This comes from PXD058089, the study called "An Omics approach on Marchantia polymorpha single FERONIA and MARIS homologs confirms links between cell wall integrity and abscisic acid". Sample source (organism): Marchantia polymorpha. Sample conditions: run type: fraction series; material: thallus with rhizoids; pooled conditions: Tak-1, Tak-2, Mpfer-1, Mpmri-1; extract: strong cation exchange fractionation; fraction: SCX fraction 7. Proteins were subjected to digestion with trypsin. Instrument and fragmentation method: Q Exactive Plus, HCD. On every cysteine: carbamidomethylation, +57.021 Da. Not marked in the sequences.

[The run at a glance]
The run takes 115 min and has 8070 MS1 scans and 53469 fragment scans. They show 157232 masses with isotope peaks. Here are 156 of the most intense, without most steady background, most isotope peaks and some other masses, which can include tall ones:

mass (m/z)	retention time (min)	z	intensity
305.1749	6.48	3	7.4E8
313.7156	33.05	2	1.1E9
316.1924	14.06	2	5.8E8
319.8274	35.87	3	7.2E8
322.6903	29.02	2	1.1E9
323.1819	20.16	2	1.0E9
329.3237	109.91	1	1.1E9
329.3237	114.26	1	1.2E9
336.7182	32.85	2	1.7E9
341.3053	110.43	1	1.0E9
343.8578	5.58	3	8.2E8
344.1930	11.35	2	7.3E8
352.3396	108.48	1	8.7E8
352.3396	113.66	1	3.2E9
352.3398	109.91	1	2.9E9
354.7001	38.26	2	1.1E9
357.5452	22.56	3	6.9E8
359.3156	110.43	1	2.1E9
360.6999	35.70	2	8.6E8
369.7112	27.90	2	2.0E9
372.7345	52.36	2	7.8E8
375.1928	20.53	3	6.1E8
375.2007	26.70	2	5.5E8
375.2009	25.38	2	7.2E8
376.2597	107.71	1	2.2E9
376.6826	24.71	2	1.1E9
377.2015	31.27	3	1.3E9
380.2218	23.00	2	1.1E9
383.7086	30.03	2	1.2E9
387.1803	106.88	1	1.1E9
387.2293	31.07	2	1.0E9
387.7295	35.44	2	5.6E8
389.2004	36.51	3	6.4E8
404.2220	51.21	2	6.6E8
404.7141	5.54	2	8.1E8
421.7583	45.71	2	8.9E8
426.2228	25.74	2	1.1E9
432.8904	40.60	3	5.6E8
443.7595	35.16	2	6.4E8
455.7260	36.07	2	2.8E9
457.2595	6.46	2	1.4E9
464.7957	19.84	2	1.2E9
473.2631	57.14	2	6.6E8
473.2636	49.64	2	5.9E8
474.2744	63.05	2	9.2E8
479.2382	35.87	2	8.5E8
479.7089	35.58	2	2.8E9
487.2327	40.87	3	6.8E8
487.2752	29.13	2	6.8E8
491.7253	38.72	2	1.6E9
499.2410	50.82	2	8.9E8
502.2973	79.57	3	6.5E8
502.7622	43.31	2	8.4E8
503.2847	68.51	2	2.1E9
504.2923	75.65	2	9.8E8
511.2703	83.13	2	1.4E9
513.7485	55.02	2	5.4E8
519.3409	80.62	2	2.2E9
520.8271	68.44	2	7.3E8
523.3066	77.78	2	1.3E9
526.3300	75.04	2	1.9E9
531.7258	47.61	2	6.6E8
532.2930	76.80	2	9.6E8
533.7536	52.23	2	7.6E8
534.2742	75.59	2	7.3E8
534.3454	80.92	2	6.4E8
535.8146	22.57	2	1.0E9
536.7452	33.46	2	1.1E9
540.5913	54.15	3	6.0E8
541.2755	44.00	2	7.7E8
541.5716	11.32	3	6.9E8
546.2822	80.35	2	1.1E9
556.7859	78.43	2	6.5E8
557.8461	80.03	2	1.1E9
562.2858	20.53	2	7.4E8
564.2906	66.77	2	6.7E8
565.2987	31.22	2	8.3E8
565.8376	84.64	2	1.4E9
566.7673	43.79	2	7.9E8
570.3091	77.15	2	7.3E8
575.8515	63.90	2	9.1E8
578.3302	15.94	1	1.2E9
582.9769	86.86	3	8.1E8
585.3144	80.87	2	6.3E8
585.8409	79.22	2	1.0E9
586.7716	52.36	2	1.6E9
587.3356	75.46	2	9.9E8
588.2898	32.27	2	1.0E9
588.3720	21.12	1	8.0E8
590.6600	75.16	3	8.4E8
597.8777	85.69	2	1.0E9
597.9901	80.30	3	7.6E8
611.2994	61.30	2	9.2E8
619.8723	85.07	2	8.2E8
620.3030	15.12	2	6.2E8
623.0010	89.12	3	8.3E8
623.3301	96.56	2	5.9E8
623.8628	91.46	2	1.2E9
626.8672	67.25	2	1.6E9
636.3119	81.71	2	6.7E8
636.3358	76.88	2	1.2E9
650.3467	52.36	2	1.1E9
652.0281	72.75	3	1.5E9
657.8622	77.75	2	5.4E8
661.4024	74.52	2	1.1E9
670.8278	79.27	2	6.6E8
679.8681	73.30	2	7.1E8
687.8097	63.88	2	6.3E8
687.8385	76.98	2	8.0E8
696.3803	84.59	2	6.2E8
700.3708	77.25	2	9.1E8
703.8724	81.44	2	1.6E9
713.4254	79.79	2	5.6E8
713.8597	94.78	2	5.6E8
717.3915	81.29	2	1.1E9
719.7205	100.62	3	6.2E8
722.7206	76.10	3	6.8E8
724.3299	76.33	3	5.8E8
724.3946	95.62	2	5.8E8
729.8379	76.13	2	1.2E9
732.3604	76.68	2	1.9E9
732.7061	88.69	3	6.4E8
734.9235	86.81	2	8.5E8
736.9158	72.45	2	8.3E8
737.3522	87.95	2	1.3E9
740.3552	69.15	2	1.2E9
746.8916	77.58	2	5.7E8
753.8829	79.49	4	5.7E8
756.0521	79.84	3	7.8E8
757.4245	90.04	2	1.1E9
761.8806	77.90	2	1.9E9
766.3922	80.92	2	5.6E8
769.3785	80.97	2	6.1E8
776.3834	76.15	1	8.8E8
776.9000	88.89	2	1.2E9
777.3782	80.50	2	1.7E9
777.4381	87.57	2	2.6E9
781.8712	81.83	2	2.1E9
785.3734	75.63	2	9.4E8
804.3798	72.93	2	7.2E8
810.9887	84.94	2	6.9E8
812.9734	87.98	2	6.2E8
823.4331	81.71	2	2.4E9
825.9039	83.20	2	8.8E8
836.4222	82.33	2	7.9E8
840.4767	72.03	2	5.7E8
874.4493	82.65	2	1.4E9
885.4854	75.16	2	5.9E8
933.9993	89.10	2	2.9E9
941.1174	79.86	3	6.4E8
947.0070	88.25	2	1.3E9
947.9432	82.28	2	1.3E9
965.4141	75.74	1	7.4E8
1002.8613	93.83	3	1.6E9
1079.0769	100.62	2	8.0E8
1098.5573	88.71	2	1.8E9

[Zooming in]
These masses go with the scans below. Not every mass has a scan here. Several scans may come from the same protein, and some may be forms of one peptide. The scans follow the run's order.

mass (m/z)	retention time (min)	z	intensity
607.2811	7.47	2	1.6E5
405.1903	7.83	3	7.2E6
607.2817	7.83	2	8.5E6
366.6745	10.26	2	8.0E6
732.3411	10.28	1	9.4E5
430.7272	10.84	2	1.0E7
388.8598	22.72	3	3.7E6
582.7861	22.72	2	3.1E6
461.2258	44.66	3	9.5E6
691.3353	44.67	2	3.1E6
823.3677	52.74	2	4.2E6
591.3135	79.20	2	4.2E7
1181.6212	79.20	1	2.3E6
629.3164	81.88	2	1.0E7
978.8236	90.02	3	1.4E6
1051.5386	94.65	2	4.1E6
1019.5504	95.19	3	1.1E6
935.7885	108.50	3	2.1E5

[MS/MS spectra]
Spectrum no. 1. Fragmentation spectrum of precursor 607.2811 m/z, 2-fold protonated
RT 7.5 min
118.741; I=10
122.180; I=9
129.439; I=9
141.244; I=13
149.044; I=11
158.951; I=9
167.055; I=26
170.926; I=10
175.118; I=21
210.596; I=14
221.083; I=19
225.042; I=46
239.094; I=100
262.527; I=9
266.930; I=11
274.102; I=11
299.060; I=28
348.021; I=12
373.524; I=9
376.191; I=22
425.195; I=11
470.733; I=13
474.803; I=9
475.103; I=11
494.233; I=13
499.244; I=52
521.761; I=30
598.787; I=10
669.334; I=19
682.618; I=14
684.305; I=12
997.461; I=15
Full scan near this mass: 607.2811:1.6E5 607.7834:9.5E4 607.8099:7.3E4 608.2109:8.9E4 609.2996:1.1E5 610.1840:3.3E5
Explained peaks:
m/z 175.118: y1 +R
m/z 376.191: y4 +GSG
m/z 669.334: y7 +GHV
m/z 470.733: y10 2+ +PSS
m/z 997.461: y11 +G
m/z 499.244: y11 2+
m/z 274.102: b3 +SEG
Hits:
1. SEGPSSGHVGSGR	90%

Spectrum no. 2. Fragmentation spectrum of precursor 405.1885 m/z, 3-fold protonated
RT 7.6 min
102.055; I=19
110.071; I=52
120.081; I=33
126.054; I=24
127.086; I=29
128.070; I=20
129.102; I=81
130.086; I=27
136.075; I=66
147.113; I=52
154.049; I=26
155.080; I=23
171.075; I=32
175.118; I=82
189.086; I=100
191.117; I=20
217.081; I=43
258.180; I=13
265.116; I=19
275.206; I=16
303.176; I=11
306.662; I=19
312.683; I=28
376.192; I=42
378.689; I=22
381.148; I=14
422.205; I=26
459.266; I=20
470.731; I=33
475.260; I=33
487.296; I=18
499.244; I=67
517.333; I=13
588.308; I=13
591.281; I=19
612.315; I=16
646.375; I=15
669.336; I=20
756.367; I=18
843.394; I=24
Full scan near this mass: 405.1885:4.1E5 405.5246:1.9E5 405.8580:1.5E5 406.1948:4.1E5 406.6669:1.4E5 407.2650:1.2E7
The same neutral mass as scan 1, at another charge and at about the same time. Shared peaks include that scan's y1, y4, y7, y10 2+ and y11 2+.
Explained peaks:
m/z 175.118: y1 +R
m/z 376.192: y4 +GSG
m/z 475.260: y5 +V
m/z 612.315: y6 +H
m/z 306.662: y6 2+
m/z 669.336: y7 +G
m/z 756.367: y8 +S
m/z 378.689: y8 2+
m/z 843.394: y9 +S
m/z 422.205: y9 2+
m/z 470.731: y10 2+ +P
m/z 499.244: y11 2+ +G
m/z 217.081: b2 +SE
m/z 189.086: a2
m/z 127.086: internal-GP-CO
m/z 155.080: internal-GP
m/z 102.055: immonium E
m/z 110.071: immonium H
Hits:
1. SEGPSSGHVGSGR	99%

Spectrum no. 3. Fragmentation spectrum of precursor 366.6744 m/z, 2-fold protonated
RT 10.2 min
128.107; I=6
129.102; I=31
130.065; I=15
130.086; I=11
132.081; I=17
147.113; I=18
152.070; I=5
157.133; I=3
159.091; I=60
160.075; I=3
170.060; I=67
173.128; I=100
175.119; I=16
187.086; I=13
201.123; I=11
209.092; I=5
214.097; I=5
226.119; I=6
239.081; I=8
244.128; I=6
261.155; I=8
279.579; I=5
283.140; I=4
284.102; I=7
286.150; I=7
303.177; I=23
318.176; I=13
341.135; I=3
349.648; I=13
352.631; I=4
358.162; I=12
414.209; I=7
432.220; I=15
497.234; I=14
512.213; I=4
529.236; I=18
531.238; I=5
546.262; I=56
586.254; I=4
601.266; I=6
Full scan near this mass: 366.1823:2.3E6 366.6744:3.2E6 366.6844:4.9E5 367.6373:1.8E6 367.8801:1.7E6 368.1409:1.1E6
Explained peaks:
m/z 175.119: y1 +R
m/z 303.177: y3 +GA
m/z 432.220: y4 +E
m/z 546.262: y6 +GG
m/z 286.150: y3-NH3
m/z 414.209: y4-H2O
m/z 529.236: y6-NH3
m/z 358.162: parent-NH3 2+
m/z 159.091: immonium W
Hits:
1. WGGEGAR	95%

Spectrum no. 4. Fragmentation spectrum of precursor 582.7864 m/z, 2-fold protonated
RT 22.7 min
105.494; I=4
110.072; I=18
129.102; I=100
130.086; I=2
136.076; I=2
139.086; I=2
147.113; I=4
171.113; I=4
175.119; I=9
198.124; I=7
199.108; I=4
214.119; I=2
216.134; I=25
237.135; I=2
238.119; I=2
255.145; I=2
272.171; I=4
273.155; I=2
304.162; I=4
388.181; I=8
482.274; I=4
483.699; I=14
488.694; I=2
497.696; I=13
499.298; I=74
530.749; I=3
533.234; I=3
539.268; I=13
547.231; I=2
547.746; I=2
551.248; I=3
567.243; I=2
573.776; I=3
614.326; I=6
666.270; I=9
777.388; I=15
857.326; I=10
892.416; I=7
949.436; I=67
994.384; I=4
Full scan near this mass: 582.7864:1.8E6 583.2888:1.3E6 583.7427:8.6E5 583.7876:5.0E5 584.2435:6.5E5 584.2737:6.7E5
Explained peaks:
m/z 175.119: y1 +R
m/z 499.298: y4 +PNI
m/z 614.326: y5 +D
m/z 777.388: y6 +Y
m/z 892.416: y7 +D
m/z 949.436: y8 +G
m/z 539.268: y9 2+ +K
m/z 216.134: b2 +SK
m/z 273.155: b3 +G
m/z 388.181: b4 +D
m/z 551.248: b5 +Y
m/z 666.270: b6 +D
m/z 482.274: y4-NH3
m/z 198.124: b2-H2O
m/z 199.108: b2-NH3
m/z 255.145: b3-H2O
m/z 533.234: b5-H2O
m/z 573.776: parent-H2O 2+
m/z 136.076: immonium Y
Hits:
1. SKGDYDPNIR	99%

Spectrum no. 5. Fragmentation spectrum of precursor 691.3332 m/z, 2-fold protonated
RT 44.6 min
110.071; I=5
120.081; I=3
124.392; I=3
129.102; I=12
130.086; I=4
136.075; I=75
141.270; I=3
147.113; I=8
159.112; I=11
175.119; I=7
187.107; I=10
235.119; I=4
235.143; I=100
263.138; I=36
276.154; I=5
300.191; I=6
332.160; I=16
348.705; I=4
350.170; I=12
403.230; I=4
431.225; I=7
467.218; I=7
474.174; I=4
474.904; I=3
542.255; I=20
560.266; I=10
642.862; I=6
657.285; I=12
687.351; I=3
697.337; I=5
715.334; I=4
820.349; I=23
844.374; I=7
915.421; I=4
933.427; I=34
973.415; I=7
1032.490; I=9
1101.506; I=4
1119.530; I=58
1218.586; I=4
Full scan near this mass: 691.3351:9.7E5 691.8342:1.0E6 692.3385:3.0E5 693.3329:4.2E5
Explained peaks:
m/z 147.113: y1 +K
m/z 276.154: y2 +E
m/z 542.255: y4 +HE
m/z 657.285: y5 +D
m/z 820.349: y6 +Y
m/z 933.427: y7 +L
m/z 467.218: y7 2+
m/z 1032.490: y8 +V
m/z 1119.530: y9 +S
m/z 560.266: y9 2+
m/z 1218.586: y10 +V
m/z 263.138: b2 +YV
m/z 350.170: b3 +S
m/z 129.102: y1-H2O
m/z 130.086: y1-NH3
m/z 915.421: y7-H2O
m/z 1101.506: y9-H2O
m/z 332.160: b3-H2O
m/z 431.225: b4-H2O
m/z 235.143: a2
m/z 159.112: internal-VS-CO
m/z 187.107: internal-VS
m/z 300.191: internal-SVL
m/z 110.071: immonium H
m/z 136.075: immonium Y
Hits:
1. YVSVLYDHEEK	99%

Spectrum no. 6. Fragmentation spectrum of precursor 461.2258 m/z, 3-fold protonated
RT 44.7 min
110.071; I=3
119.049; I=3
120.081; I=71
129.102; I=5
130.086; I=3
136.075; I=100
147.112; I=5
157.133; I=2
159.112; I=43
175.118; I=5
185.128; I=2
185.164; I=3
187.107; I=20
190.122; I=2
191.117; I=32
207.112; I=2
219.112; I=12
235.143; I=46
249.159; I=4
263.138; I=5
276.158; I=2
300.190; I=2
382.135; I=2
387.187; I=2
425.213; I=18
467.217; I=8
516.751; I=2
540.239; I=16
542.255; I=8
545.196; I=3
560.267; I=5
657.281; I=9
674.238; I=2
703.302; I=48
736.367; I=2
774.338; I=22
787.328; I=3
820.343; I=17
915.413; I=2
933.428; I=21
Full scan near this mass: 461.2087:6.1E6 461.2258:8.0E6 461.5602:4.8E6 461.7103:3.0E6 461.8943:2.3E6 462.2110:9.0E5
The same neutral mass as scan 5, at another charge and at about the same time. Recurring here: that scan's y1, y2, y4, y5, y6, y7, y7 2+ and y9 2+.
Explained peaks:
m/z 147.112: y1 +K
m/z 276.158: y2 +E
m/z 542.255: y4 +HE
m/z 657.281: y5 +D
m/z 820.343: y6 +Y
m/z 933.428: y7 +L
m/z 467.217: y7 2+
m/z 516.751: y8 2+ +V
m/z 560.267: y9 2+ +S
m/z 263.138: b2 +YV
m/z 129.102: y1-H2O
m/z 130.086: y1-NH3
m/z 387.187: y3-H2O
m/z 915.413: y7-H2O
m/z 235.143: a2
m/z 159.112: internal-VS-CO
m/z 187.107: internal-VS
m/z 300.190: internal-SVL
m/z 382.135: internal-DHE
m/z 545.196: internal-YDHE
m/z 110.071: immonium H
m/z 136.075: immonium Y
Hits:
1. YVSVLYDHEEK	99%
Likely co-fragmented peptide: FAYDSYR (2+), giving y1 175.118, b2 219.112, y3 425.213, y4 540.239, y5 703.302, y6 774.338

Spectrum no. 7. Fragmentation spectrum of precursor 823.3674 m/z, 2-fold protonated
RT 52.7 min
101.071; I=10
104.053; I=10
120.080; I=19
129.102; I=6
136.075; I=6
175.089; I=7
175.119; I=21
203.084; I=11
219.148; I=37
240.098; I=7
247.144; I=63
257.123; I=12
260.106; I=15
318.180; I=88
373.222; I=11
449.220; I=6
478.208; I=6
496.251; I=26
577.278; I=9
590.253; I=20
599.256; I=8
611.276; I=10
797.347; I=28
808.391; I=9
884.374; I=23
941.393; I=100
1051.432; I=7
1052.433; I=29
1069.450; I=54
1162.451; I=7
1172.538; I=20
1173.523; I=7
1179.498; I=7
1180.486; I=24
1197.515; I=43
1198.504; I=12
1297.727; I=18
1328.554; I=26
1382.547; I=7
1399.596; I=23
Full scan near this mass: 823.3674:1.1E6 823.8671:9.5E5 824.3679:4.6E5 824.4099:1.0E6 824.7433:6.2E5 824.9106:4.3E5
Explained peaks:
m/z 175.119: y1 +R
m/z 496.251: y4 +SYA
m/z 611.276: y5 +D
m/z 797.347: y7 +GE
m/z 884.374: y8 +S
m/z 941.393: y9 +G
m/z 1069.450: y10 +Q
m/z 1197.515: y11 +Q
m/z 599.256: y11 2+
m/z 1328.554: y12 +M
m/z 1399.596: y13 +A
m/z 247.144: b2 +VF
m/z 318.180: b3 +A
m/z 449.220: b4 +M
m/z 577.278: b5 +Q
m/z 1051.432: y10-H2O
m/z 1052.433: y10-NH3
m/z 1179.498: y11-H2O
m/z 1180.486: y11-NH3
m/z 590.253: y11-H2O 2+
m/z 1382.547: b13-H2O
m/z 219.148: a2
m/z 175.089: internal-AM-CO
m/z 203.084: internal-AM
m/z 257.123: internal-QQ
m/z 260.106: internal-MQ
m/z 478.208: internal-FAMQ
m/z 101.071: immonium Q
m/z 104.053: immonium M
m/z 120.080: immonium F
m/z 136.075: immonium Y
Hits:
1. VFAMQQGSGEDSYAR	99%

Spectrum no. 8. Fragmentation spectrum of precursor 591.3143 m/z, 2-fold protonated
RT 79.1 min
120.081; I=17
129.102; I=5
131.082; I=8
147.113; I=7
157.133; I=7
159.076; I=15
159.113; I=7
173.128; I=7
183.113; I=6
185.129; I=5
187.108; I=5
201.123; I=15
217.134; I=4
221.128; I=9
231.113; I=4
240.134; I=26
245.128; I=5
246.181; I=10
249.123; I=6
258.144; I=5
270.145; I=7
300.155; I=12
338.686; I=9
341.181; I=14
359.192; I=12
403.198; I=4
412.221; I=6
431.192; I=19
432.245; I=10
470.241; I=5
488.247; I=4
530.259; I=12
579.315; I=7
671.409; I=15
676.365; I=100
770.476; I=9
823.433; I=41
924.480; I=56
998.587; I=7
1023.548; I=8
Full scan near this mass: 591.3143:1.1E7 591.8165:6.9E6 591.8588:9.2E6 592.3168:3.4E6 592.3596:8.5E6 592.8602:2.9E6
Explained peaks:
m/z 147.113: y1 +K
m/z 246.181: y2 +V
m/z 432.245: y4 +GE
m/z 579.315: y5 +F
m/z 676.365: y6 +P
m/z 338.686: y6 2+
m/z 823.433: y7 +F
m/z 412.221: y7 2+
m/z 924.480: y8 +T
m/z 1023.548: y9 +V
m/z 159.076: b2 +AS
m/z 258.144: b3 +V
m/z 359.192: b4 +T
m/z 129.102: y1-H2O
m/z 240.134: b3-H2O
m/z 341.181: b4-H2O
m/z 488.247: b5-H2O
m/z 131.082: a2
m/z 159.113: internal-SV-CO
m/z 173.128: internal-VT-CO
m/z 183.113: internal-VT-H2O
m/z 187.108: internal-SV
m/z 201.123: internal-VT
m/z 217.134: internal-FP-CO
m/z 221.128: internal-TF-CO
m/z 231.113: internal-TF-H2O
m/z 245.128: internal-FP
m/z 249.123: internal-TF
m/z 431.192: internal-PFGE
m/z 530.259: internal-PFGEV
m/z 120.081: immonium F
Hits:
1. ASVTFPFGEVK	99%
Likely co-fragmented peptide: LADLVGVTLGPK (2+), giving b2 185.129, b3 300.155, y7 671.409, y8 770.476, y10 998.587

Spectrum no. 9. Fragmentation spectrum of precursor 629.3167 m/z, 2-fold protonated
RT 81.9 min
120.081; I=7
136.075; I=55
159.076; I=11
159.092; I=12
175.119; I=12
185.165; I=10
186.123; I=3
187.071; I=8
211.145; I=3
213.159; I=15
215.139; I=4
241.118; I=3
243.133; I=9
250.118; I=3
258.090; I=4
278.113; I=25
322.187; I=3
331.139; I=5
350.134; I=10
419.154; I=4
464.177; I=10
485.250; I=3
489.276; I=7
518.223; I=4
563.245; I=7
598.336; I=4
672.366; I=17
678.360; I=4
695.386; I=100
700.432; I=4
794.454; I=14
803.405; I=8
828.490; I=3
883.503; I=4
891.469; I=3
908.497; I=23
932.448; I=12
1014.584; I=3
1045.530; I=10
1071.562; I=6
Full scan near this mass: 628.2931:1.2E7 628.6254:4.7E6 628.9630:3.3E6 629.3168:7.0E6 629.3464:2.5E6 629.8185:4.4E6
Explained peaks:
m/z 175.119: y1 +R
m/z 322.187: y2 +F
m/z 485.250: y3 +Y
m/z 598.336: y4 +L
m/z 695.386: y5 +P
m/z 794.454: y6 +V
m/z 908.497: y7 +N
m/z 1071.562: y8 +Y
m/z 187.071: b2 +DA
m/z 350.134: b3 +Y
m/z 464.177: b4 +N
m/z 563.245: b5 +V
m/z 678.360: y5-NH3
m/z 891.469: y7-NH3
m/z 159.076: a2
m/z 211.145: internal-PL
m/z 250.118: internal-YN-CO
m/z 278.113: internal-YN
m/z 120.081: immonium F
m/z 136.075: immonium Y
Hits:
1. DAYNVPLYFR	99%

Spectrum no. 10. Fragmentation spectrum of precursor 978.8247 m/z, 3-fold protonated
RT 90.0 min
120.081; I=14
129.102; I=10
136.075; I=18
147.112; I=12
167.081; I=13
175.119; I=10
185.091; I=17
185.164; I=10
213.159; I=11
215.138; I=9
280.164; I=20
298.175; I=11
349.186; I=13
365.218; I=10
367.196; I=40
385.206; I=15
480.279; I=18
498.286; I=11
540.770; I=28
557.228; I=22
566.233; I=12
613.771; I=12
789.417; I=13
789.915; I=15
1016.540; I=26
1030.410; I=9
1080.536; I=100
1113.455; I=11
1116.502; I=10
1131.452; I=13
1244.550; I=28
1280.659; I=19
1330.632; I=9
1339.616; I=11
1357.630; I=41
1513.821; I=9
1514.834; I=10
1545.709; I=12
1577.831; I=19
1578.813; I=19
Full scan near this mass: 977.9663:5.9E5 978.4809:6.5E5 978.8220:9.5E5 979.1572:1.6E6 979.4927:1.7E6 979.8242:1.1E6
Explained peaks:
m/z 147.112: y1 +K
m/z 365.218: y3 +AF
m/z 1080.536: y10
m/z 540.770: y10 2+
m/z 1280.659: y12 +SL
m/z 1577.831: y15 +PSI
m/z 789.417: y15 2+
m/z 1030.410: b8
m/z 1131.452: b9 +T
m/z 566.233: b9 2+
m/z 1244.550: b10 +L
m/z 1357.630: b11 +I
m/z 129.102: y1-H2O
m/z 1016.540: y10-CH4SO
m/z 1513.821: y15-CH4SO
m/z 1113.455: b9-H2O
m/z 557.228: b9-H2O 2+
m/z 613.771: b10-H2O 2+
m/z 1339.616: b11-H2O
m/z 167.081: internal-PS-H2O
m/z 185.091: internal-PS
m/z 215.138: internal-TL
m/z 280.164: internal-IPS-H2O
m/z 298.175: internal-IPS
m/z 385.206: internal-PSIS
m/z 120.081: immonium F
m/z 136.075: immonium Y
m/z 789.915: y15 2+ isotope
m/z 1514.834: y15-CH4SO isotope
Hits:
1. YAYKDEEMTLIPSISLPSM[Oxidation]SPTVAFK	90%

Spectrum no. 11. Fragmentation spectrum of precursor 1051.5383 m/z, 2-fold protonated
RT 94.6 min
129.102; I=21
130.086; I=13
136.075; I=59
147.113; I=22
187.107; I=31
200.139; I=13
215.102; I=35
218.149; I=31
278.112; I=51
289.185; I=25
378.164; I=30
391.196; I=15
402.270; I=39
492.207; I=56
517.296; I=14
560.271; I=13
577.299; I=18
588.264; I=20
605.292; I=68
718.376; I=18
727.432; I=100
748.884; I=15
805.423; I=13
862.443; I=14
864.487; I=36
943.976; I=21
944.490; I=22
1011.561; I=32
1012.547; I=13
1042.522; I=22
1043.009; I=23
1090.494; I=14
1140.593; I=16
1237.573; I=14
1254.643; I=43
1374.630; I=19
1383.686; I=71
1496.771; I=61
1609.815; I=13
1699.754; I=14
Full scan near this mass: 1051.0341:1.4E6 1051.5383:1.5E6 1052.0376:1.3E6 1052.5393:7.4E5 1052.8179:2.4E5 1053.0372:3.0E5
Explained peaks: no ion series assigned
Hits: none found

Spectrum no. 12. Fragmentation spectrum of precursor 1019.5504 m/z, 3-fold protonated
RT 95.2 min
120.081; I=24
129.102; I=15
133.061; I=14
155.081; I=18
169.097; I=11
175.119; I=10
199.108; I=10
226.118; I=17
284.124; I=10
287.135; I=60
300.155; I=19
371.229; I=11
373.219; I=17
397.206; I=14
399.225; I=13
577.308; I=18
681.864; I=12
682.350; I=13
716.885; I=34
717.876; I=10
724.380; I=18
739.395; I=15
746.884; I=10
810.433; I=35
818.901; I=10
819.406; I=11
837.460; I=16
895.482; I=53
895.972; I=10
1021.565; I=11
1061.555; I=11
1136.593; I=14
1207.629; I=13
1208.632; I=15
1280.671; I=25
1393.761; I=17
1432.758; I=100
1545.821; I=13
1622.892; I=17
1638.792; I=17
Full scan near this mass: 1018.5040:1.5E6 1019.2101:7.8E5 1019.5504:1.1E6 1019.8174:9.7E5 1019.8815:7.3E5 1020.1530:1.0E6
Explained peaks:
m/z 175.119: y1 +R
m/z 373.219: y3 +PT
m/z 577.308: y5 +GF
m/z 724.380: y6 +F
m/z 837.460: y7 +L
m/z 1021.565: y9 +AI
m/z 1136.593: y10 +D
m/z 1207.629: y11 +A
m/z 1432.758: y13 +PQ
m/z 716.885: y13 2+
m/z 1545.821: y14 +L
m/z 169.097: b2 +AP
m/z 810.433: b8
m/z 1208.632: b12
m/z 1622.892: b16
m/z 397.206: b8-NH3 2+
m/z 681.864: b14-H2O 2+
m/z 682.350: b14-NH3 2+
m/z 746.884: b15-NH3 2+
m/z 199.108: internal-PT
m/z 226.118: internal-PQ
m/z 300.155: internal-DAI
m/z 399.225: internal-TSIP
m/z 120.081: immonium F
Hits:
1. APPKDTSIPTISATELPQADAILFGFPTR as its M+2 isotope	90%

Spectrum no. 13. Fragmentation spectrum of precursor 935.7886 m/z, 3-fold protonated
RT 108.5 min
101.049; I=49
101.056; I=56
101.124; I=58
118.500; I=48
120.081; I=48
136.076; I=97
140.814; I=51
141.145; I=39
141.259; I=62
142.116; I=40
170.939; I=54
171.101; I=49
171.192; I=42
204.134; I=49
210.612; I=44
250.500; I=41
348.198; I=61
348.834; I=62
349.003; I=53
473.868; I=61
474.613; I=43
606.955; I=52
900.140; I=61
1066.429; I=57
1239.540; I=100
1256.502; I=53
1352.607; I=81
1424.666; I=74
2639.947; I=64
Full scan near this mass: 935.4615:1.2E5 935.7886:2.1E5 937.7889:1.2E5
Explained peaks: no ion series assigned
Hits: not identified

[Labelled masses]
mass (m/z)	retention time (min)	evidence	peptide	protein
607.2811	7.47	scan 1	SEGPSSGHVGSGR	C3H1-type domain-containing protein (A0A176VJI4)
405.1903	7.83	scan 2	SEGPSSGHVGSGR	C3H1-type domain-containing protein (A0A176VJI4)
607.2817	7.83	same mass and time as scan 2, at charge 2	SEGPSSGHVGSGR	C3H1-type domain-containing protein (A0A176VJI4)
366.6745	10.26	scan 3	WGGEGAR	rRNA methyltransferase 1, mitochondrial (A0AAF6BR38)
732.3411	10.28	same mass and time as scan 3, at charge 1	WGGEGAR	rRNA methyltransferase 1, mitochondrial (A0AAF6BR38)
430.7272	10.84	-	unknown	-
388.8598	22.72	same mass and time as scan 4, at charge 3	SKGDYDPNIR	rRNA methyltransferase 1, mitochondrial (A0AAF6BR38)
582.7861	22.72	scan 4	SKGDYDPNIR	rRNA methyltransferase 1, mitochondrial (A0AAF6BR38)
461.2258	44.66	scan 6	YVSVLYDHEEK	Uncharacterized protein (A0A176W6R4)
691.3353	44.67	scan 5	YVSVLYDHEEK	Uncharacterized protein (A0A176W6R4)
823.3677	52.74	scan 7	VFAMQQGSGEDSYAR	Uncharacterized protein (A0AAF6B742)
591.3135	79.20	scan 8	ASVTFPFGEVK	Uncharacterized protein (A0A176W6R4)
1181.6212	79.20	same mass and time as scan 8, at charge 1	ASVTFPFGEVK	Uncharacterized protein (A0A176W6R4)
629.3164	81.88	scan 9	DAYNVPLYFR	Uncharacterized protein (A0AAF6B742)
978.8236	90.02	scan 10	YAYKDEEMTLIPSISLPSM[Oxidation]SPTVAFK	Uncharacterized protein (A0A176W6R4)
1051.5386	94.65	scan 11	unknown	-
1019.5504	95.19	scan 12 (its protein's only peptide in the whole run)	APPKDTSIPTISATELPQADAILFGFPTR as its M+2 isotope	NAD(P)H dehydrogenase (quinone) (A0A176WKF2) (rests on one peptide)
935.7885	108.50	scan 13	unknown	-

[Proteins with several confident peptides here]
- Scans 3 and 4: 2 peptides of rRNA methyltransferase 1, mitochondrial (Mp_6g12020, A0AAF6BR38). These scans cover residues 186-192 and 254-263 of its 628 residues.
- Scans 5, 6, 8 and 10: 3 peptides of Uncharacterized protein (AXG93_638s1410, A0A176W6R4). These scans cover residues 111-121, 177-187 and 232-257 of its 350 residues.
- Scans 7 and 9: 2 peptides of Uncharacterized protein (Mp_4g06660, A0AAF6B742). These scans cover residues 16-30 and 274-283 of its 394 residues.